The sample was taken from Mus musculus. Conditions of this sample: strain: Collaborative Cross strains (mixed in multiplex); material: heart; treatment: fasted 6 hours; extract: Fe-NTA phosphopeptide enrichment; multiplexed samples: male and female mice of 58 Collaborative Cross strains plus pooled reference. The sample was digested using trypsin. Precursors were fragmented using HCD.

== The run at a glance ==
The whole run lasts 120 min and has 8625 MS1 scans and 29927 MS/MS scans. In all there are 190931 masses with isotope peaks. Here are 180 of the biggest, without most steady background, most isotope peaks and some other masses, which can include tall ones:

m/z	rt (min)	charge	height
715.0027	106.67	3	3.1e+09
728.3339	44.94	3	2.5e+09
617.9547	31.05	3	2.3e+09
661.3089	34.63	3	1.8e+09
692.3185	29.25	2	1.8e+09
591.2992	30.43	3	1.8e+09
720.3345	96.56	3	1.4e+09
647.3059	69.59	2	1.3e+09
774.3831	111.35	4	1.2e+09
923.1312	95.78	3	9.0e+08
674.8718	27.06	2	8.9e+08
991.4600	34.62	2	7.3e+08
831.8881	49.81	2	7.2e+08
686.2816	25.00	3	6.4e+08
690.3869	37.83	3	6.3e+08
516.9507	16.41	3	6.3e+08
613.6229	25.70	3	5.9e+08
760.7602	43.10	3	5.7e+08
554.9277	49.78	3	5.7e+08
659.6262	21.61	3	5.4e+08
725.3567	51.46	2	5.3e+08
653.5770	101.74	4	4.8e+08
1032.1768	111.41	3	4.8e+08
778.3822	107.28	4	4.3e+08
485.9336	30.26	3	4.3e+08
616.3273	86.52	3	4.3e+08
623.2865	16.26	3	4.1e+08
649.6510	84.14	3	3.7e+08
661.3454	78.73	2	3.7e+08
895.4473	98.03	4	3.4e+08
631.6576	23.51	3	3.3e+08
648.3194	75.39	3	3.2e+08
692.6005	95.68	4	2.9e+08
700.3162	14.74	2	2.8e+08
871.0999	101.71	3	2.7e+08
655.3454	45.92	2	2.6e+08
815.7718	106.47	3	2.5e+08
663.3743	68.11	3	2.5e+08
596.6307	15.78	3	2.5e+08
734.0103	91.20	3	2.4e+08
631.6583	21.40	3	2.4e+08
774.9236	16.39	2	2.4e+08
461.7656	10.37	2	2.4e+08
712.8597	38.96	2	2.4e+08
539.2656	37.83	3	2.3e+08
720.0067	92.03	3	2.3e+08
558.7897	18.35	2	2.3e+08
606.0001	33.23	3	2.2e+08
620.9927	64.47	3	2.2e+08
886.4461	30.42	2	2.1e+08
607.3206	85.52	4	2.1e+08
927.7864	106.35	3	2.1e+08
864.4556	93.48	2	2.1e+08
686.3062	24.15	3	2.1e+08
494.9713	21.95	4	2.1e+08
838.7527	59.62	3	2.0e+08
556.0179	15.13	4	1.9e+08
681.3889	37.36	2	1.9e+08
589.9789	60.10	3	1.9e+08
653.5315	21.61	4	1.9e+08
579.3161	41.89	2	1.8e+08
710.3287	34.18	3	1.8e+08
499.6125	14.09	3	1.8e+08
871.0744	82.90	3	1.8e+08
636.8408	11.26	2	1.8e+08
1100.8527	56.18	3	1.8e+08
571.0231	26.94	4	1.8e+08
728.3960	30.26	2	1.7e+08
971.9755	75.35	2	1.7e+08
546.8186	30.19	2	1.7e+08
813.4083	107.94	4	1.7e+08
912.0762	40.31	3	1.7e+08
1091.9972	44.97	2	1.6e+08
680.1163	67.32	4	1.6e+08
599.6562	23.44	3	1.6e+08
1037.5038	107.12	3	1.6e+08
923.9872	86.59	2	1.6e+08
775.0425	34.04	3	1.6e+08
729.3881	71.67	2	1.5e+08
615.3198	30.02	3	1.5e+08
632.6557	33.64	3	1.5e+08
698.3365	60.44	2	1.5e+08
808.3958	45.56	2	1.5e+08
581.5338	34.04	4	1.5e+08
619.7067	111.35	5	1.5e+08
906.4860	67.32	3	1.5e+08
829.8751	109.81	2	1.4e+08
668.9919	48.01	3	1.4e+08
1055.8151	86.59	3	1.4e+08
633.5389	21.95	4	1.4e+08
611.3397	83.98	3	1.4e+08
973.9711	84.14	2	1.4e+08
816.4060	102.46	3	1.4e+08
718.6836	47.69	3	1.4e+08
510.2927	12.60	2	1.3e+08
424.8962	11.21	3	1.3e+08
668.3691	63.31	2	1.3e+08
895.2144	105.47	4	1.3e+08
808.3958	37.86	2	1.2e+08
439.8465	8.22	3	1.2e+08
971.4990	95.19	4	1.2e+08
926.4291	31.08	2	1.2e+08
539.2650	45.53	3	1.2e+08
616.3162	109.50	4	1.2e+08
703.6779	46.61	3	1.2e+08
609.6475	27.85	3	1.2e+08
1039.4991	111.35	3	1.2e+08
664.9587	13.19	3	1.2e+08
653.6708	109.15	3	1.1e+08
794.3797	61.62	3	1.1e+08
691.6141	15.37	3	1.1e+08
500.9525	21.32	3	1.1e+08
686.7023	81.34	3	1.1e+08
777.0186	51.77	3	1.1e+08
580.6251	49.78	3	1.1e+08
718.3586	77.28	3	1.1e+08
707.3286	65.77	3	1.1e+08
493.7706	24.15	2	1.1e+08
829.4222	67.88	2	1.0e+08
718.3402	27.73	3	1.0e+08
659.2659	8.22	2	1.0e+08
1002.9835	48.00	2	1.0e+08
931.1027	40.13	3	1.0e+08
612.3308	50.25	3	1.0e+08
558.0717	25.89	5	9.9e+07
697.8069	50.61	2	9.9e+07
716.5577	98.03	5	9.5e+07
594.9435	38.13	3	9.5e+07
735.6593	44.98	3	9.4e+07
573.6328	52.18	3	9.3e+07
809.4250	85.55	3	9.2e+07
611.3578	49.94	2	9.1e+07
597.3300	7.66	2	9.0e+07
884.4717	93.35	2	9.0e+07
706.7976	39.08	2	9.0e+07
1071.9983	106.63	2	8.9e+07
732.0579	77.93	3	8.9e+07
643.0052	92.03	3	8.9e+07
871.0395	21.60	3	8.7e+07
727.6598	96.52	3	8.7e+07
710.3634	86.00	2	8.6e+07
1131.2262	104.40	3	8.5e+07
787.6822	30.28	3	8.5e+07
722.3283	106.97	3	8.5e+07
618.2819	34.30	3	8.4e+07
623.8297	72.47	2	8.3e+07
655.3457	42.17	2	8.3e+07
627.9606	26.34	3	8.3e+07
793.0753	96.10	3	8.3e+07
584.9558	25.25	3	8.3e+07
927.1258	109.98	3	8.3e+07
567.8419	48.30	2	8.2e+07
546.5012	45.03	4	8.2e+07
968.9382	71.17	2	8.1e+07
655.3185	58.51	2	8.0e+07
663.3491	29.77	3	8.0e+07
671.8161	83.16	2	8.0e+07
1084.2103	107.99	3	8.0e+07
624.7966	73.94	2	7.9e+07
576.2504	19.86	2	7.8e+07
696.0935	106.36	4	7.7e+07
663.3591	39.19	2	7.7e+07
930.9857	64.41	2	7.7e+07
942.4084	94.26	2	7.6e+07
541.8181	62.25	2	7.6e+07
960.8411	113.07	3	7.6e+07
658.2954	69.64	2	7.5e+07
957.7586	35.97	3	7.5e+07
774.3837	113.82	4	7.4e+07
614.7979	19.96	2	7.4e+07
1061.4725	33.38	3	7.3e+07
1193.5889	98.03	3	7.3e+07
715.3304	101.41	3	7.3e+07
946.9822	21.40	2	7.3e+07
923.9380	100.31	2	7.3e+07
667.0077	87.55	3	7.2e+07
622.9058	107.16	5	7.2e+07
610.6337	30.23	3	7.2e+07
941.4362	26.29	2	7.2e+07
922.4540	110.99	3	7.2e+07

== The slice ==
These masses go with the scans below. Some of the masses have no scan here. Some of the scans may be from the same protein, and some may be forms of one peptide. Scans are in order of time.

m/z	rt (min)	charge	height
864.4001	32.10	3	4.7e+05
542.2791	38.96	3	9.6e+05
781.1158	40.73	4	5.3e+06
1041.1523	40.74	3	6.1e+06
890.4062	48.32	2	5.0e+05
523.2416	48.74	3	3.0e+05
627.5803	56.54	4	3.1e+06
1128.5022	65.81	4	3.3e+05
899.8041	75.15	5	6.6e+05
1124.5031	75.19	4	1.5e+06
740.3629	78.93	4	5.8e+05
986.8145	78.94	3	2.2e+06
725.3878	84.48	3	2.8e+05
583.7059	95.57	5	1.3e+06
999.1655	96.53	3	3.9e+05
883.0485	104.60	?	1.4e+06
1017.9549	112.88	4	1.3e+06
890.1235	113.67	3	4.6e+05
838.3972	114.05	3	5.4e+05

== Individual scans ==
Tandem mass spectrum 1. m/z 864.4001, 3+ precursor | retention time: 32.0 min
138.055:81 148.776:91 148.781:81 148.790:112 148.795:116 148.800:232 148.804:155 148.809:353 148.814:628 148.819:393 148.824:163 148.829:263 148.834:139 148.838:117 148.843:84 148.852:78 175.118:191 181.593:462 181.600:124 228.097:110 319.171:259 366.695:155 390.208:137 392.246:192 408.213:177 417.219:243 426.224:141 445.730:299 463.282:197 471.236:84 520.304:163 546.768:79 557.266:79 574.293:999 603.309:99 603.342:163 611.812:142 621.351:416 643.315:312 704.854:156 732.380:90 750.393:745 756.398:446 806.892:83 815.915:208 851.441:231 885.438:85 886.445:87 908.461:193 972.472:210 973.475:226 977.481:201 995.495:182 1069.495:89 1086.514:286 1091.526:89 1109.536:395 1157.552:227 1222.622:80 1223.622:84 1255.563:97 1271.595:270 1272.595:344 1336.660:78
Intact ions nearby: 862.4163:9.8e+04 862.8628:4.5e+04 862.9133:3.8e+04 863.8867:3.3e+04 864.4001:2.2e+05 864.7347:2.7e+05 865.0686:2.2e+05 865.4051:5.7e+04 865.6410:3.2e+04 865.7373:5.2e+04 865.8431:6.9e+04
Fragment matches:
175.118  y1 +R
319.171  y3 +GS
390.208  y4 +A
574.293  y6 +PS
392.246  b1 +(tmtpro)-S
463.282  b2 +A
520.304  b3 +G
621.351  b4 +T
750.393  b5 +E
851.441  b6 +T
908.461  b7 +G
995.495  b8 +S
1109.536  b9 +N
1222.622  b10 +I
1336.660  b11 +N
557.266  y6-NH3
643.315  y7-H3PO4
756.398  y8-H3PO4
885.438  y9-H3PO4
972.472  y10-H3PO4
1086.514  y11-H3PO4
1157.552  y12-H3PO4
1271.595  y13-H3PO4
603.342  b4-H2O
732.380  b5-H2O
977.481  b8-H2O
1091.526  b9-H2O
886.445  y9-H3PO4 isotope
973.475  y10-H3PO4 isotope
1223.622  b10 isotope
1272.595  y13-H3PO4 isotope
Peptide: (tmtpro)-SAGTETGSNINANSELS(ph)PSAGSR - 99%

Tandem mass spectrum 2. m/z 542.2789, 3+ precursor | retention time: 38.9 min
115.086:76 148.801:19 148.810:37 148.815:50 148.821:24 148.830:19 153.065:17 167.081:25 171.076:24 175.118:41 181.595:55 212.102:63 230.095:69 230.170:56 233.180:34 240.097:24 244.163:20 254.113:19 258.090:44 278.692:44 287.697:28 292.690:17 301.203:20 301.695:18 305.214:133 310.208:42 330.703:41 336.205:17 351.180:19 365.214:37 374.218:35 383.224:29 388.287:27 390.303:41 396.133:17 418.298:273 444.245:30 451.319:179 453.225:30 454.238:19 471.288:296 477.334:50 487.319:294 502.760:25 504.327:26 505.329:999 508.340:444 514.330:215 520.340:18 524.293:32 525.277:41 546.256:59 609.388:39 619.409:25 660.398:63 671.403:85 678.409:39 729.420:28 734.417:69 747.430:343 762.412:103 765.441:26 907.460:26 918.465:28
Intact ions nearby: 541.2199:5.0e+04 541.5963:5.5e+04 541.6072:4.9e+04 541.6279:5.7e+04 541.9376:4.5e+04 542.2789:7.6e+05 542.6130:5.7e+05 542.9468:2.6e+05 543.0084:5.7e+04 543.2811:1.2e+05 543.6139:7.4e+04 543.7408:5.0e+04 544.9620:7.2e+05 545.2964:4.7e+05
Fragment matches:
451.319  y1 +K(tmtpro)
508.340  y2 +G
609.388  y3 +T
418.298  b1 +(tmtpro)-L
505.329  b2 +S
762.412  b4 +PC(cam)
678.409  y4-H3PO4
765.441  y5-H3PO4
383.224  y5-H3PO4^2+
487.319  b2-H2O
918.465  b6-H3PO4
390.303  a1
477.334  a2
734.417  a4
230.095  PC(cam)-CO internal
258.090  PC(cam) internal
305.214  tag ion
Peptide: (tmtpro)-LSPC(cam)SS(ph)TGK(tmtpro) - 65%; or (tmtpro)-LSPC(cam)S(ph)STGK(tmtpro) - 35%
Localization is not certain.

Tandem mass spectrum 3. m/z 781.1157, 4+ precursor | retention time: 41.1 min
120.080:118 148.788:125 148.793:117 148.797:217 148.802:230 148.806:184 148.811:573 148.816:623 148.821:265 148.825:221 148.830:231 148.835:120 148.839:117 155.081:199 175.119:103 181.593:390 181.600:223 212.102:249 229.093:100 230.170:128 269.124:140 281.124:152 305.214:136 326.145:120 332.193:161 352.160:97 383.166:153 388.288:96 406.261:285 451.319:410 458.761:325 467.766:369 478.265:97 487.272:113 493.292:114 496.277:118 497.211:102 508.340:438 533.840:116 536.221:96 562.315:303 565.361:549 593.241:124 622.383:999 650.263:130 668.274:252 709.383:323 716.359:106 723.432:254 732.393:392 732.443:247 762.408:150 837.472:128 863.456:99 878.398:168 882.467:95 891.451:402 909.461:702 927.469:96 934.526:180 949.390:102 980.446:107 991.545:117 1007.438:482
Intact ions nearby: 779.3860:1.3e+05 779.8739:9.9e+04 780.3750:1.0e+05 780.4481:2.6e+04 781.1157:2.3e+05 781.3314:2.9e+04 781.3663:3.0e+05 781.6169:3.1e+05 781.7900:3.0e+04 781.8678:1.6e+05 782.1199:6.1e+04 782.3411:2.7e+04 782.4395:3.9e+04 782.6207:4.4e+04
Fragment matches:
451.319  y1 +K(tmtpro)
508.340  y2 +G
565.361  y3 +G
622.383  y4 +G
723.432  y5 +T
837.472  y7 +GG
934.526  y8 +P
467.766  y8^2+
991.545  y9 +G
496.277  y9^2+
406.261  b1 +(tmtpro)-T
493.292  b2 +S
878.398  b5 +S(ph)FA
1007.438  b6 +E
458.761  y8-H2O^2+
487.272  y9-H2O^2+
562.315  b3-H3PO4
709.383  b4-H3PO4
909.461  b6-H3PO4
155.081  PG internal
212.102  PGG internal
229.093  GGGG internal
269.124  PGGG internal
326.145  PGGGG internal
383.166  PGGGGG internal
120.080  F immonium
305.214  tag ion
Peptide: (tmtpro)-TSS(ph)FAEPGGGGGGGGGGPGGSASGPGGTGGGK(tmtpro) - 85%; or (tmtpro)-TS(ph)SFAEPGGGGGGGGGGPGGSASGPGGTGGGK(tmtpro) - 5%
Localization is not certain.

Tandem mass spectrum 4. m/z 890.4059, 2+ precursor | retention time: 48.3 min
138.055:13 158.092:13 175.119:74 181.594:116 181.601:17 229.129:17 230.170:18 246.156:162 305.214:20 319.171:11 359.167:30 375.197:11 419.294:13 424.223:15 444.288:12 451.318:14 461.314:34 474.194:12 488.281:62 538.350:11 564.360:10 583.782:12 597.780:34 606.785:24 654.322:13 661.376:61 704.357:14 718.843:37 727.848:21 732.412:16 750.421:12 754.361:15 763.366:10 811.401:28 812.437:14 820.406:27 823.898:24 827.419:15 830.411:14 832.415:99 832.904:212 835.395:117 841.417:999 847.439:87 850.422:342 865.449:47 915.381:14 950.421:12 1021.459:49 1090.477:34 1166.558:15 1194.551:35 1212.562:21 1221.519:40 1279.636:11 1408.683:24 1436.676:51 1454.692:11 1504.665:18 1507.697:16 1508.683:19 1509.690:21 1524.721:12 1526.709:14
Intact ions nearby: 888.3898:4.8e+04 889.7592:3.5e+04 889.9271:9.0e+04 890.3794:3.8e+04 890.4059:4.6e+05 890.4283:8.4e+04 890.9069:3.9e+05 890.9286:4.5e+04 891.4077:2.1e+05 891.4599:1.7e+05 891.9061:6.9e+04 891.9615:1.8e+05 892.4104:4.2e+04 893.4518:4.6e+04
Fragment matches:
175.119  y1 +R
246.156  y2 +A
375.197  y3 +E
488.281  y4 +I
704.357  y6 +SE
835.395  y7 +M
950.421  y8 +D
1021.459  y9 +A
461.314  b1 +(tmtpro)-R
158.092  y1-NH3
229.129  y2-NH3
1090.477  y10-H3PO4
1221.519  y11-H3PO4
661.376  b3-H3PO4
732.412  b4-H3PO4
847.439  b5-H3PO4
1194.551  b8-H3PO4
597.780  b8-H3PO4^2+
654.322  b9-H3PO4^2+
1436.676  b10-H3PO4
718.843  b10-H3PO4^2+
754.361  b11-H3PO4^2+
564.360  a2
841.417  parent-H3PO4^2+
305.214  tag ion
Peptide: (tmtpro)-RMS(ph)ADMSEIEAR - 99%

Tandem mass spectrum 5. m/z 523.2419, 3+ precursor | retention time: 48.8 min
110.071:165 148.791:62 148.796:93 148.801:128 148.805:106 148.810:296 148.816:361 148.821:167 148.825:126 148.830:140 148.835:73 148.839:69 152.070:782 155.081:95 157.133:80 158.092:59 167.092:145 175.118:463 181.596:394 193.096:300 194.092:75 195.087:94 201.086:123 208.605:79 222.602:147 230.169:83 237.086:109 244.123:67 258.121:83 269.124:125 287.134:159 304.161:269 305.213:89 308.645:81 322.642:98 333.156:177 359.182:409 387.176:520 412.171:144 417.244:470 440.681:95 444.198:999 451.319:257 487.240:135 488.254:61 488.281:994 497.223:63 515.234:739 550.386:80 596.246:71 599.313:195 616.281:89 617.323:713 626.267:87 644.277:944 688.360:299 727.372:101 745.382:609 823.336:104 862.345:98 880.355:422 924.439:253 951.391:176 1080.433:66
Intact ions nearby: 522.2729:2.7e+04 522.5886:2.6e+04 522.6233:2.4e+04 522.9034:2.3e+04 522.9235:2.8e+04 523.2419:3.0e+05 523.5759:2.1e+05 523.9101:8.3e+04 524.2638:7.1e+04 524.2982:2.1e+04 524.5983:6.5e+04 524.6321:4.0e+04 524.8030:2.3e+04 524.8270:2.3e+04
Fragment matches: nothing assigned
Peptide: no confident match

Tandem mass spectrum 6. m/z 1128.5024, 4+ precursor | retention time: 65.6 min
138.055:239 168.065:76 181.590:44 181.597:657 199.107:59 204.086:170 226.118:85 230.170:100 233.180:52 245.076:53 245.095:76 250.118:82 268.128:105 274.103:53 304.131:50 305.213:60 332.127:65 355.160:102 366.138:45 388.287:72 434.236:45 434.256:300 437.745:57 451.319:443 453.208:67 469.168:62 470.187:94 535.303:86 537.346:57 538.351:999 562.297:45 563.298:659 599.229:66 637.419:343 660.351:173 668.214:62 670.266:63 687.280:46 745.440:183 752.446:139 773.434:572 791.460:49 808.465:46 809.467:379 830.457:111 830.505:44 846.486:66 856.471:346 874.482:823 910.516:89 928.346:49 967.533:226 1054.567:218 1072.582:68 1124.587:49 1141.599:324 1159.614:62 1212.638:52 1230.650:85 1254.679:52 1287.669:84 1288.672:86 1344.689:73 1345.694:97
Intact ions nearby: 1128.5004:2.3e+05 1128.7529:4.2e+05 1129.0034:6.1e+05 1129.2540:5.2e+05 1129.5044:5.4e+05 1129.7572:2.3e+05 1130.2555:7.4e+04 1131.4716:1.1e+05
Fragment matches:
451.319  y1 +K(tmtpro)
538.351  y2 +S
637.419  y3 +V
752.446  y4 +D
809.467  y5 +G
910.516  y6 +T
967.533  y7 +G
1054.567  y8 +S
1141.599  y9 +S
1254.679  y10 +L
434.256  b1 +(tmtpro)-E
563.298  b2 +E
660.351  b3 +P
773.434  b4 +I
874.482  b5 +T
1072.582  b7 +PT
1159.614  b8 +S
1230.650  b9 +A
1287.669  b10 +G
1344.689  b11 +G
791.460  y5-H2O
562.297  y9-H2O^2+
856.471  b5-H2O
1212.638  b9-H2O
535.303  a2
745.440  a4
846.486  a5
199.107  TP internal
226.118  PQ internal
245.076  ED internal
245.095  PM(ox) internal
274.103  TGD internal
355.160  PQE internal
470.187  PQED internal
599.229  PQEDE internal
670.266  PQEDEA internal
305.213  tag ion
1288.672  b10 isotope
1345.694  b11 isotope
Peptide: (tmtpro)-EEPITPTSAGGPM(ox)S(ph)PQEDEAEEESDNELSSGTGDVSK(tmtpro) - 80%; or (tmtpro)-EEPITPTSAGGPM(ox)SPQEDEAEEES(ph)DNELSSGTGDVSK(tmtpro) - 15%
Localization is not certain.

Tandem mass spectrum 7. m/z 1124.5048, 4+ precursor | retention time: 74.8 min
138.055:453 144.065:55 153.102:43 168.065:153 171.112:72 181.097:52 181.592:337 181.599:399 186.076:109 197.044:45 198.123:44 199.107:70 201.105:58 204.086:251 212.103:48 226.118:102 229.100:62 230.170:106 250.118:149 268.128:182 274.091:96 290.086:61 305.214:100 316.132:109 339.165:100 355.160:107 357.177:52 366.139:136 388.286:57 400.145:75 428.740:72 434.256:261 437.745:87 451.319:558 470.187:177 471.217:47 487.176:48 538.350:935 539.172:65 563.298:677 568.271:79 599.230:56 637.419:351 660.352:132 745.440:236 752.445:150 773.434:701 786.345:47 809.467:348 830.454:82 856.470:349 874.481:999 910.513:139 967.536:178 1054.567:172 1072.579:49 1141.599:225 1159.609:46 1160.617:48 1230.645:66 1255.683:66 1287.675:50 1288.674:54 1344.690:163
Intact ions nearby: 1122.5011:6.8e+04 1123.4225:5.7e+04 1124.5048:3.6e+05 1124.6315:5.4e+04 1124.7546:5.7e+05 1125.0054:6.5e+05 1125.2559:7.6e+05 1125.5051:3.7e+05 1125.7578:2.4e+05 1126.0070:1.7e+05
Fragment matches:
451.319  y1 +K(tmtpro)
538.350  y2 +S
637.419  y3 +V
752.445  y4 +D
809.467  y5 +G
910.513  y6 +T
967.536  y7 +G
1054.567  y8 +S
1141.599  y9 +S
434.256  b1 +(tmtpro)-E
563.298  b2 +E
660.352  b3 +P
773.434  b4 +I
874.481  b5 +T
1072.579  b7 +PT
1159.609  b8 +S
1230.645  b9 +A
1287.675  b10 +G
1344.690  b11 +G
856.470  b5-H2O
745.440  a4
171.112  TP-CO internal
181.097  TP-H2O internal
198.123  PQ-CO internal
199.107  TP internal
201.105  PM-CO internal
212.103  GGP internal
226.118  PQ internal
229.100  PM internal
339.165  NEL-H2O internal
355.160  PQE internal
357.177  NEL internal
470.187  PQED internal
471.217  PTSAGG internal
599.230  PQEDE internal
305.214  tag ion
1160.617  b8 isotope
1288.674  b10 isotope
Peptide: (tmtpro)-EEPITPTSAGGPMS(ph)PQEDEAEEESDNELSSGTGDVSK(tmtpro) - 80%; or (tmtpro)-EEPITPTSAGGPMSPQEDEAEEES(ph)DNELSSGTGDVSK(tmtpro) - 15%
Localization is not certain.

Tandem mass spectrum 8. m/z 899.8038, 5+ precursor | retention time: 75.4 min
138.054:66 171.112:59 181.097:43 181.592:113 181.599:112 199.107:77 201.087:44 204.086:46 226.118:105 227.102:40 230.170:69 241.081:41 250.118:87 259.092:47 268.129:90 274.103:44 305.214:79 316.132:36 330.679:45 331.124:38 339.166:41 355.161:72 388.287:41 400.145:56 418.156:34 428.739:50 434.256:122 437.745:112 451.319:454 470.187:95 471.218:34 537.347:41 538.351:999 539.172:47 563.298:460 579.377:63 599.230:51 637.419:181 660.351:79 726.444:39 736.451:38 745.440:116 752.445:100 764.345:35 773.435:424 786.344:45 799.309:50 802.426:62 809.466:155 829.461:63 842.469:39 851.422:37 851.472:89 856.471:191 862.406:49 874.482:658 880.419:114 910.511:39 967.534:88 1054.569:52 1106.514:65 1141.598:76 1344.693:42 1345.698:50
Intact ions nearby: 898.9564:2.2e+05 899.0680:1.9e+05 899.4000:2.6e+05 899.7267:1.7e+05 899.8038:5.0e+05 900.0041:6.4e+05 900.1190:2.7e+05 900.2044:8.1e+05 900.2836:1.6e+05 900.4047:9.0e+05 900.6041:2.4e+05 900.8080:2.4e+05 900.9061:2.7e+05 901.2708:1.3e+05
Fragment matches:
451.319  y1 +K(tmtpro)
538.351  y2 +S
637.419  y3 +V
752.445  y4 +D
809.466  y5 +G
910.511  y6 +T
967.534  y7 +G
1054.569  y8 +S
1141.598  y9 +S
434.256  b1 +(tmtpro)-E
563.298  b2 +E
660.351  b3 +P
773.435  b4 +I
874.482  b5 +T
1344.693  b11
856.471  b5-H2O
745.440  a4
171.112  TP-CO internal
181.097  TP-H2O internal
199.107  TP internal
201.087  EA internal
226.118  PQ internal
227.102  EP internal
241.081  EE-H2O internal
259.092  EE internal
274.103  TGD internal
331.124  GTGD internal
355.161  PQE internal
470.187  PQED internal
471.218  PTSAGG internal
599.230  PQEDE internal
305.214  tag ion
1345.698  b11 isotope
Peptide: (tmtpro)-EEPITPTSAGGPMS(ph)PQEDEAEEESDNELSSGTGDVSK(tmtpro) - 65%; or (tmtpro)-EEPITPTSAGGPMSPQEDEAEEES(ph)DNELSSGTGDVSK(tmtpro) - 15%; or other - 20%
Localization is not certain.

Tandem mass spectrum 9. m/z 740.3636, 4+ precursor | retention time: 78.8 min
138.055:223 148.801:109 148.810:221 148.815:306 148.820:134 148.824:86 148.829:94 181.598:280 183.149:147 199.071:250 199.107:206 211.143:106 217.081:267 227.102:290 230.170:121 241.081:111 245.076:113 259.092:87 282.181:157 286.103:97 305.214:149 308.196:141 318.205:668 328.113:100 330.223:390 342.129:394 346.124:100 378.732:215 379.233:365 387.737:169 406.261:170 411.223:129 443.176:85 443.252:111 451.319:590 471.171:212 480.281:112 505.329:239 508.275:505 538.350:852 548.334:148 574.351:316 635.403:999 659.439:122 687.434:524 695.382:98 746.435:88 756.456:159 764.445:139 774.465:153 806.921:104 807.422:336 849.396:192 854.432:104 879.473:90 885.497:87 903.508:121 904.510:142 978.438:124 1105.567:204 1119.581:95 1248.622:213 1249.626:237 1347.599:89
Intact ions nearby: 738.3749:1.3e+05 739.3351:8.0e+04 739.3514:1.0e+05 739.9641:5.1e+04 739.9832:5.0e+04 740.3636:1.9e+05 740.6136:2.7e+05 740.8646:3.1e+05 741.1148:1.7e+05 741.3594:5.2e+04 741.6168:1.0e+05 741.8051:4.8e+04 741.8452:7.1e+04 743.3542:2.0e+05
Fragment matches:
451.319  y1 +K(tmtpro)
538.350  y2 +S
635.403  y3 +P
318.205  y3^2+
764.445  y4 +E
879.473  y5 +D
1105.567  y7 +PE
806.921  y12^2+
406.261  b1 +(tmtpro)-T
505.329  b2 +V
746.435  y4-H2O
574.351  b3-H3PO4
687.434  b4-H3PO4
774.465  b5-H3PO4
854.432  b5-H2O
903.508  b6-H3PO4
1119.581  b8-H3PO4
1248.622  b9-H3PO4
183.149  PL-CO internal
199.071  SE-H2O internal
199.107  EP-CO internal
211.143  PL internal
217.081  SE internal
227.102  EP internal
241.081  EE-H2O internal
245.076  ED internal
259.092  EE internal
282.181  PLA internal
308.196  PPL internal
328.113  ESE-H2O internal
342.129  PED internal
346.124  ESE internal
379.233  PPLA internal
411.223  PLAE internal
443.176  SEEP internal
471.171  EPED internal
508.275  PPLAE internal
305.214  tag ion
1249.626  b9-H3PO4 isotope
Peptide: (tmtpro)-TVS(ph)ISESEEPPLAEPEDEPSK(tmtpro) - 98%

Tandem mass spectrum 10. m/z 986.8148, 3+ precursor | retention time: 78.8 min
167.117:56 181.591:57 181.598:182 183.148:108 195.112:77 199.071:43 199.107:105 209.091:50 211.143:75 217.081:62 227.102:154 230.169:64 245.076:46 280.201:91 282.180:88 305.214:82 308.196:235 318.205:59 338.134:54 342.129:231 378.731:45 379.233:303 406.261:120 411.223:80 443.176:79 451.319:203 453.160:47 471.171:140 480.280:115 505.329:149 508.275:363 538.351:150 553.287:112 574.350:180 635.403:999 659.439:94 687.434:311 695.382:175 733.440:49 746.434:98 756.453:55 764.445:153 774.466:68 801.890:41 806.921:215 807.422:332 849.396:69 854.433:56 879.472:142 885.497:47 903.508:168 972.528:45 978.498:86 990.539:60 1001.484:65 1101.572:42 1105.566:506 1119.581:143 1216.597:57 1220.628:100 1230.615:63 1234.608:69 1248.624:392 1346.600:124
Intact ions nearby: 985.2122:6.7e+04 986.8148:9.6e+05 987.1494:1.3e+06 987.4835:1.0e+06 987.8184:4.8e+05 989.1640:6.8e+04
The same neutral mass as scan 9, at another charge and at about the same time. Recurring here: that scan's y1, y2, y3, y3^2+, y4, y5, y7 and y12^2+.
Fragment matches:
451.319  y1 +K(tmtpro)
538.351  y2 +S
635.403  y3 +P
318.205  y3^2+
764.445  y4 +E
879.472  y5 +D
1105.566  y7 +PE
553.287  y7^2+
1234.608  y8 +E
806.921  y12^2+
406.261  b1 +(tmtpro)-T
505.329  b2 +V
1001.484  b6
1346.600  b9 +SEE
746.434  y4-H2O
1216.597  y8-H2O
574.350  b3-H3PO4
687.434  b4-H3PO4
774.466  b5-H3PO4
854.433  b5-H2O
903.508  b6-H3PO4
990.539  b7-H3PO4
1119.581  b8-H3PO4
1248.624  b9-H3PO4
167.117  PP-CO internal
183.148  PL-CO internal
195.112  PP internal
199.071  SE-H2O internal
199.107  EP-CO internal
209.091  EP-H2O internal
211.143  PL internal
217.081  SE internal
227.102  EP internal
245.076  ED internal
282.180  PLA internal
308.196  PPL internal
342.129  PED internal
379.233  PPLA internal
411.223  PLAE internal
443.176  SEEP internal
471.171  EPED internal
508.275  PPLAE internal
305.214  tag ion
807.422  y12^2+ isotope
Peptide: (tmtpro)-TVS(ph)ISESEEPPLAEPEDEPSK(tmtpro) - 98%

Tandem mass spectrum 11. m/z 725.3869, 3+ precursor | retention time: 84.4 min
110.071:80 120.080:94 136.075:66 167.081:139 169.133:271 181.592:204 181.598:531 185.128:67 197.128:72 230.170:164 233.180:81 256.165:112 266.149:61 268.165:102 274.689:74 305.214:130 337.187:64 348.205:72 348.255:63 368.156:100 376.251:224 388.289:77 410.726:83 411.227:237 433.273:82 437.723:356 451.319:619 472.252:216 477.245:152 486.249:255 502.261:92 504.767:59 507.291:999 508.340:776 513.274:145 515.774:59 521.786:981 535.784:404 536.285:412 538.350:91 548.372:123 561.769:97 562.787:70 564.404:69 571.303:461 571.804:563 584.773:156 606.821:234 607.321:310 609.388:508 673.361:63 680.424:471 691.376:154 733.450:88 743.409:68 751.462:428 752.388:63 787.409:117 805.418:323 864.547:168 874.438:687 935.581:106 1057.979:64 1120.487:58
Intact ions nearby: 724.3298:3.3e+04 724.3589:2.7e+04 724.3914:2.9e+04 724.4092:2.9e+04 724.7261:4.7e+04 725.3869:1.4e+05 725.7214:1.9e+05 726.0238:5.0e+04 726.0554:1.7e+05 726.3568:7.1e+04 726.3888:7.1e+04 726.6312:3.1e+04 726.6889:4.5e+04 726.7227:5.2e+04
Fragment matches:
451.319  y1 +K(tmtpro)
508.340  y2 +G
609.388  y3 +T
680.424  y4 +A
751.462  y5 +A
864.547  y6 +L
935.581  y7 +A
376.251  b1 +(tmtpro)-A
507.291  b2 +M
691.376  b4 +PS
805.418  b5 +N
733.450  y5-H2O
673.361  b4-H2O
787.409  b5-H2O
874.438  b6-H3PO4
348.255  a1
169.133  PV-CO internal
185.128  AL internal
197.128  PV internal
256.165  AAL internal
268.165  PVA internal
305.214  tag ion
Peptide: (tmtpro)-AMPSNS(ph)PVAALAATGK(tmtpro) - 99%

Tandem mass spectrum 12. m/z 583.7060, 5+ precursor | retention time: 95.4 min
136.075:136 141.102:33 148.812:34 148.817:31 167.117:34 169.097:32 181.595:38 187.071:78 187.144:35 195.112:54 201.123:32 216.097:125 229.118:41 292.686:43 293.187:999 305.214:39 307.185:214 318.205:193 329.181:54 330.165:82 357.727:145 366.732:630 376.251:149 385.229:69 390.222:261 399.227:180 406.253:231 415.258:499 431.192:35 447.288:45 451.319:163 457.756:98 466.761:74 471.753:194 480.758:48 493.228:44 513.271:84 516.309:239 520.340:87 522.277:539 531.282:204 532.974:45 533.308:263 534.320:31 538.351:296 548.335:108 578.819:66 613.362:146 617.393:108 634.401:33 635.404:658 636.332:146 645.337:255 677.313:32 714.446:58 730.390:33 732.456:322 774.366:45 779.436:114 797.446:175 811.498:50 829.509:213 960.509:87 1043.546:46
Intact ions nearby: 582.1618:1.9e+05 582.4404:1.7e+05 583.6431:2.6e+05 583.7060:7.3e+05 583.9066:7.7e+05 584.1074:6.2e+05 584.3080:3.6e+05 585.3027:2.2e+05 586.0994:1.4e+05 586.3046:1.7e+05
Fragment matches:
451.319  y1 +K(tmtpro)
538.351  y2 +S
635.404  y3 +P
318.205  y3^2+
732.456  y4 +P
366.732  y4^2+
829.509  y5 +P
415.258  y5^2+
376.251  b1 +(tmtpro)-A
447.288  b2 +A
520.340  y2-H2O
617.393  y3-H2O
714.446  y4-H2O
357.727  y4-H2O^2+
811.498  y5-H2O
406.253  y5-H2O^2+
516.309  b3-H3PO4
613.362  b4-H3PO4
797.446  b6-H3PO4
960.509  b7-H3PO4
141.102  AP-CO internal
167.117  PP-CO internal
169.097  AP internal
187.071  GE internal
195.112  PP internal
201.123  LD-CO internal
216.097  SQ internal
229.118  LD internal
329.181  SQL internal
330.165  TLD internal
493.228  YTLD internal
677.313  PSYTLD internal
136.075  Y immonium
305.214  tag ion
Peptide: (tmtpro)-AAS(ph)PPSYTLDLGESQLAPPPSK(tmtpro) - 95%; or (tmtpro)-AASPPS(ph)YTLDLGESQLAPPPSK(tmtpro) - 5%
Localization is not certain.

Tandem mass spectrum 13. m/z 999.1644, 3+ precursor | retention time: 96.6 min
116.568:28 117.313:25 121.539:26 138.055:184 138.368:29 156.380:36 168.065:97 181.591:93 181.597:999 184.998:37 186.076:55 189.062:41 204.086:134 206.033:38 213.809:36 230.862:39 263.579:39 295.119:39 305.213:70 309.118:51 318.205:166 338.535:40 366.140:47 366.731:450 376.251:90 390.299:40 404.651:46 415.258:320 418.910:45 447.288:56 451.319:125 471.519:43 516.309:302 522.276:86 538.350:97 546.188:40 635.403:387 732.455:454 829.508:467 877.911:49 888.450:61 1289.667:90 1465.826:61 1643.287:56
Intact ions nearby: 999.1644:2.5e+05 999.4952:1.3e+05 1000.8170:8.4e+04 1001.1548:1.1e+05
Fragment matches:
451.319  y1 +K(tmtpro)
538.350  y2 +S
635.403  y3 +P
318.205  y3^2+
732.455  y4 +P
366.731  y4^2+
829.508  y5 +P
415.258  y5^2+
376.251  b1 +(tmtpro)-A
447.288  b2 +A
516.309  b3-H3PO4
1289.667  b10-H3PO4
305.213  tag ion
Peptide: (tmtpro)-AAS(ph)PPSYTLDLGES(ph)QLAPPPSK(tmtpro) via the M+1 peak - 80%; or other - 20%

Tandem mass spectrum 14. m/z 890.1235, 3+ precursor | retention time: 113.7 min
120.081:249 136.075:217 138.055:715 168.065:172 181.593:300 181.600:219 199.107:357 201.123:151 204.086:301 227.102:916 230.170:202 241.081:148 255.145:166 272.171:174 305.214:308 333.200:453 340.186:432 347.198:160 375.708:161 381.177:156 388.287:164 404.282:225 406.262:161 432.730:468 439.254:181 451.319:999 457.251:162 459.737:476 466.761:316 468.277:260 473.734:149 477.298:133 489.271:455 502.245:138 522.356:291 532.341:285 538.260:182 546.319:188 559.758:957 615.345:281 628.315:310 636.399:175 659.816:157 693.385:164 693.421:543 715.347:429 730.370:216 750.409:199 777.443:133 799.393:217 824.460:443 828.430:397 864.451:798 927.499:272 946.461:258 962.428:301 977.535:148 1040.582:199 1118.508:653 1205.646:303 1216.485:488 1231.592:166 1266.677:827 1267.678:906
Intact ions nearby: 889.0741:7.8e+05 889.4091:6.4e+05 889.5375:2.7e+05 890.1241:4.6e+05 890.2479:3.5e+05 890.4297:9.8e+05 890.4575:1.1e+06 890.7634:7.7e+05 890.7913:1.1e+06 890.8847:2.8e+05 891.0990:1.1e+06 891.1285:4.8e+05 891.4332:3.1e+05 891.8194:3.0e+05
Fragment matches:
272.171  y2 +PR
457.251  y4 +GQ
628.315  y6 +GN
715.347  y7 +S
828.430  y8 +I
927.499  y9 +V
1040.582  y10 +I
1266.677  y12 +PE
406.262  b1 +(tmtpro)-T
477.298  b2 +A
962.428  b6
255.145  y2-NH3
546.319  b3-H3PO4
693.385  b4-H3PO4
750.409  b5-H3PO4
864.451  b6-H3PO4
977.535  b7-H3PO4
1205.646  b9-H3PO4
340.186  PEI internal
439.254  VPEI internal
120.081  F immonium
305.214  tag ion
1267.678  y12 isotope
Peptide: (tmtpro)-TAS(ph)FGNILDVPEIVISGNGQPR - 99%

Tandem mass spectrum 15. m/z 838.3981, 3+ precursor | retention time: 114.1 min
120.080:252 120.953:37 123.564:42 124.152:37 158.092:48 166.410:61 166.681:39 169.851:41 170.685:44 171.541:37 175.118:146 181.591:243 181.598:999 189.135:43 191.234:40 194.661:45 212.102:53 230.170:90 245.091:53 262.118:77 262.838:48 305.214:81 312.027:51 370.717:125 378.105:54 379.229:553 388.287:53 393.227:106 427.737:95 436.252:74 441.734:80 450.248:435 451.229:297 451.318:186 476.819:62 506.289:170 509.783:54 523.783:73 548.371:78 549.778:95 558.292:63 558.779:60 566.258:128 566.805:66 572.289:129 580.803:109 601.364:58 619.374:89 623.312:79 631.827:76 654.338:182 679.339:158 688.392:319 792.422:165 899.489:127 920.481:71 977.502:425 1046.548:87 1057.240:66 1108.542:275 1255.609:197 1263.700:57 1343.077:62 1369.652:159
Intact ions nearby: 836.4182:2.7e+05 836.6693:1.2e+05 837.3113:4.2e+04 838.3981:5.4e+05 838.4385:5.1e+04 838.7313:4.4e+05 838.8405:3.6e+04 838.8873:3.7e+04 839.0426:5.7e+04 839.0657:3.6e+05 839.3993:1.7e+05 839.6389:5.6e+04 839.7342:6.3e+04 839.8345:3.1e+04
Fragment matches:
175.118  y1 +R
451.229  y3 +FE
566.258  y4 +D
679.339  y5 +L
792.422  y6 +L
920.481  y7 +Q
977.502  y8 +G
1108.542  y9 +M
1255.609  y10 +F
1369.652  y11 +N
506.289  b2 +(tmtpro)-SN
619.374  b3 +I
158.092  y1-NH3
601.364  b3-H2O
688.392  b4-H3PO4
899.489  b6-H3PO4
1046.548  b7-H3PO4
120.080  F immonium
305.214  tag ion
Peptide: (tmtpro)-SNIS(ph)PNFNFMGQLLDFER - 99%

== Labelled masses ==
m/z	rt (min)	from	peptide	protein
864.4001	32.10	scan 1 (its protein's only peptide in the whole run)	(tmtpro)-SAGTETGSNINANSELS(ph)PSAGSR	Pds5a (rests on one peptide)
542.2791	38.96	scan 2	(tmtpro)-LSPC(cam)SS(ph)TGK(tmtpro) (site uncertain)	Rapgef1
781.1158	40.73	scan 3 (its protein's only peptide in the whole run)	(tmtpro)-TSS(ph)FAEPGGGGGGGGGGPGGSASGPGGTGGGK(tmtpro) (site uncertain)	Gsk3a (rests on one peptide)
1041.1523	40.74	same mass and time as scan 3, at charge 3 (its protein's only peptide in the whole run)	(tmtpro)-TSS(ph)FAEPGGGGGGGGGGPGGSASGPGGTGGGK(tmtpro) (site uncertain)	Gsk3a (rests on one peptide)
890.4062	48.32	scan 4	(tmtpro)-RMS(ph)ADMSEIEAR	Map3k7
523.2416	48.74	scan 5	not assigned	-
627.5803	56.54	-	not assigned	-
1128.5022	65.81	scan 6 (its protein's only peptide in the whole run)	(tmtpro)-EEPITPTSAGGPM(ox)S(ph)PQEDEAEEESDNELSSGTGDVSK(tmtpro) (site uncertain)	Rabgap1l (rests on one peptide)
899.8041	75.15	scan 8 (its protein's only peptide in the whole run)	(tmtpro)-EEPITPTSAGGPMS(ph)PQEDEAEEESDNELSSGTGDVSK(tmtpro) (site uncertain)	Rabgap1l (rests on one peptide)
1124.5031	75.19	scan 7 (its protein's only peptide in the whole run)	(tmtpro)-EEPITPTSAGGPMS(ph)PQEDEAEEESDNELSSGTGDVSK(tmtpro) (site uncertain)	Rabgap1l (rests on one peptide)
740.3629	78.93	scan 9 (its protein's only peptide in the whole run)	(tmtpro)-TVS(ph)ISESEEPPLAEPEDEPSK(tmtpro)	Ccpg1 (rests on one peptide)
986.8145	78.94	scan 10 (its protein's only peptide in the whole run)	(tmtpro)-TVS(ph)ISESEEPPLAEPEDEPSK(tmtpro)	Ccpg1 (rests on one peptide)
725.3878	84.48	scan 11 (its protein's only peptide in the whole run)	(tmtpro)-AMPSNS(ph)PVAALAATGK(tmtpro)	Vapb (rests on one peptide)
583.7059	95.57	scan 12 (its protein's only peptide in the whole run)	(tmtpro)-AAS(ph)PPSYTLDLGESQLAPPPSK(tmtpro) (site uncertain)	Strip2 (rests on one peptide)
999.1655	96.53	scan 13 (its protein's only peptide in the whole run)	(tmtpro)-AAS(ph)PPSYTLDLGES(ph)QLAPPPSK(tmtpro) via the M+1 peak (uncertain)	Strip2, if the peptide is right (rests on one peptide)
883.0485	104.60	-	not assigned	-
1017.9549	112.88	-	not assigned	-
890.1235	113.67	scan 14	(tmtpro)-TAS(ph)FGNILDVPEIVISGNGQPR	Map3k7
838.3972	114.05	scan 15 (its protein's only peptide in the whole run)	(tmtpro)-SNIS(ph)PNFNFMGQLLDFER	Dusp7 (or a close relative) (rests on one peptide)

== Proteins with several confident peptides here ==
- Scans 4 and 14: 2 peptides of Mitogen-activated protein kinase kinase kinase 7 (Map3k7, Q923A8). These scans cover residues 387-398 and 415-436 of its 606 residues.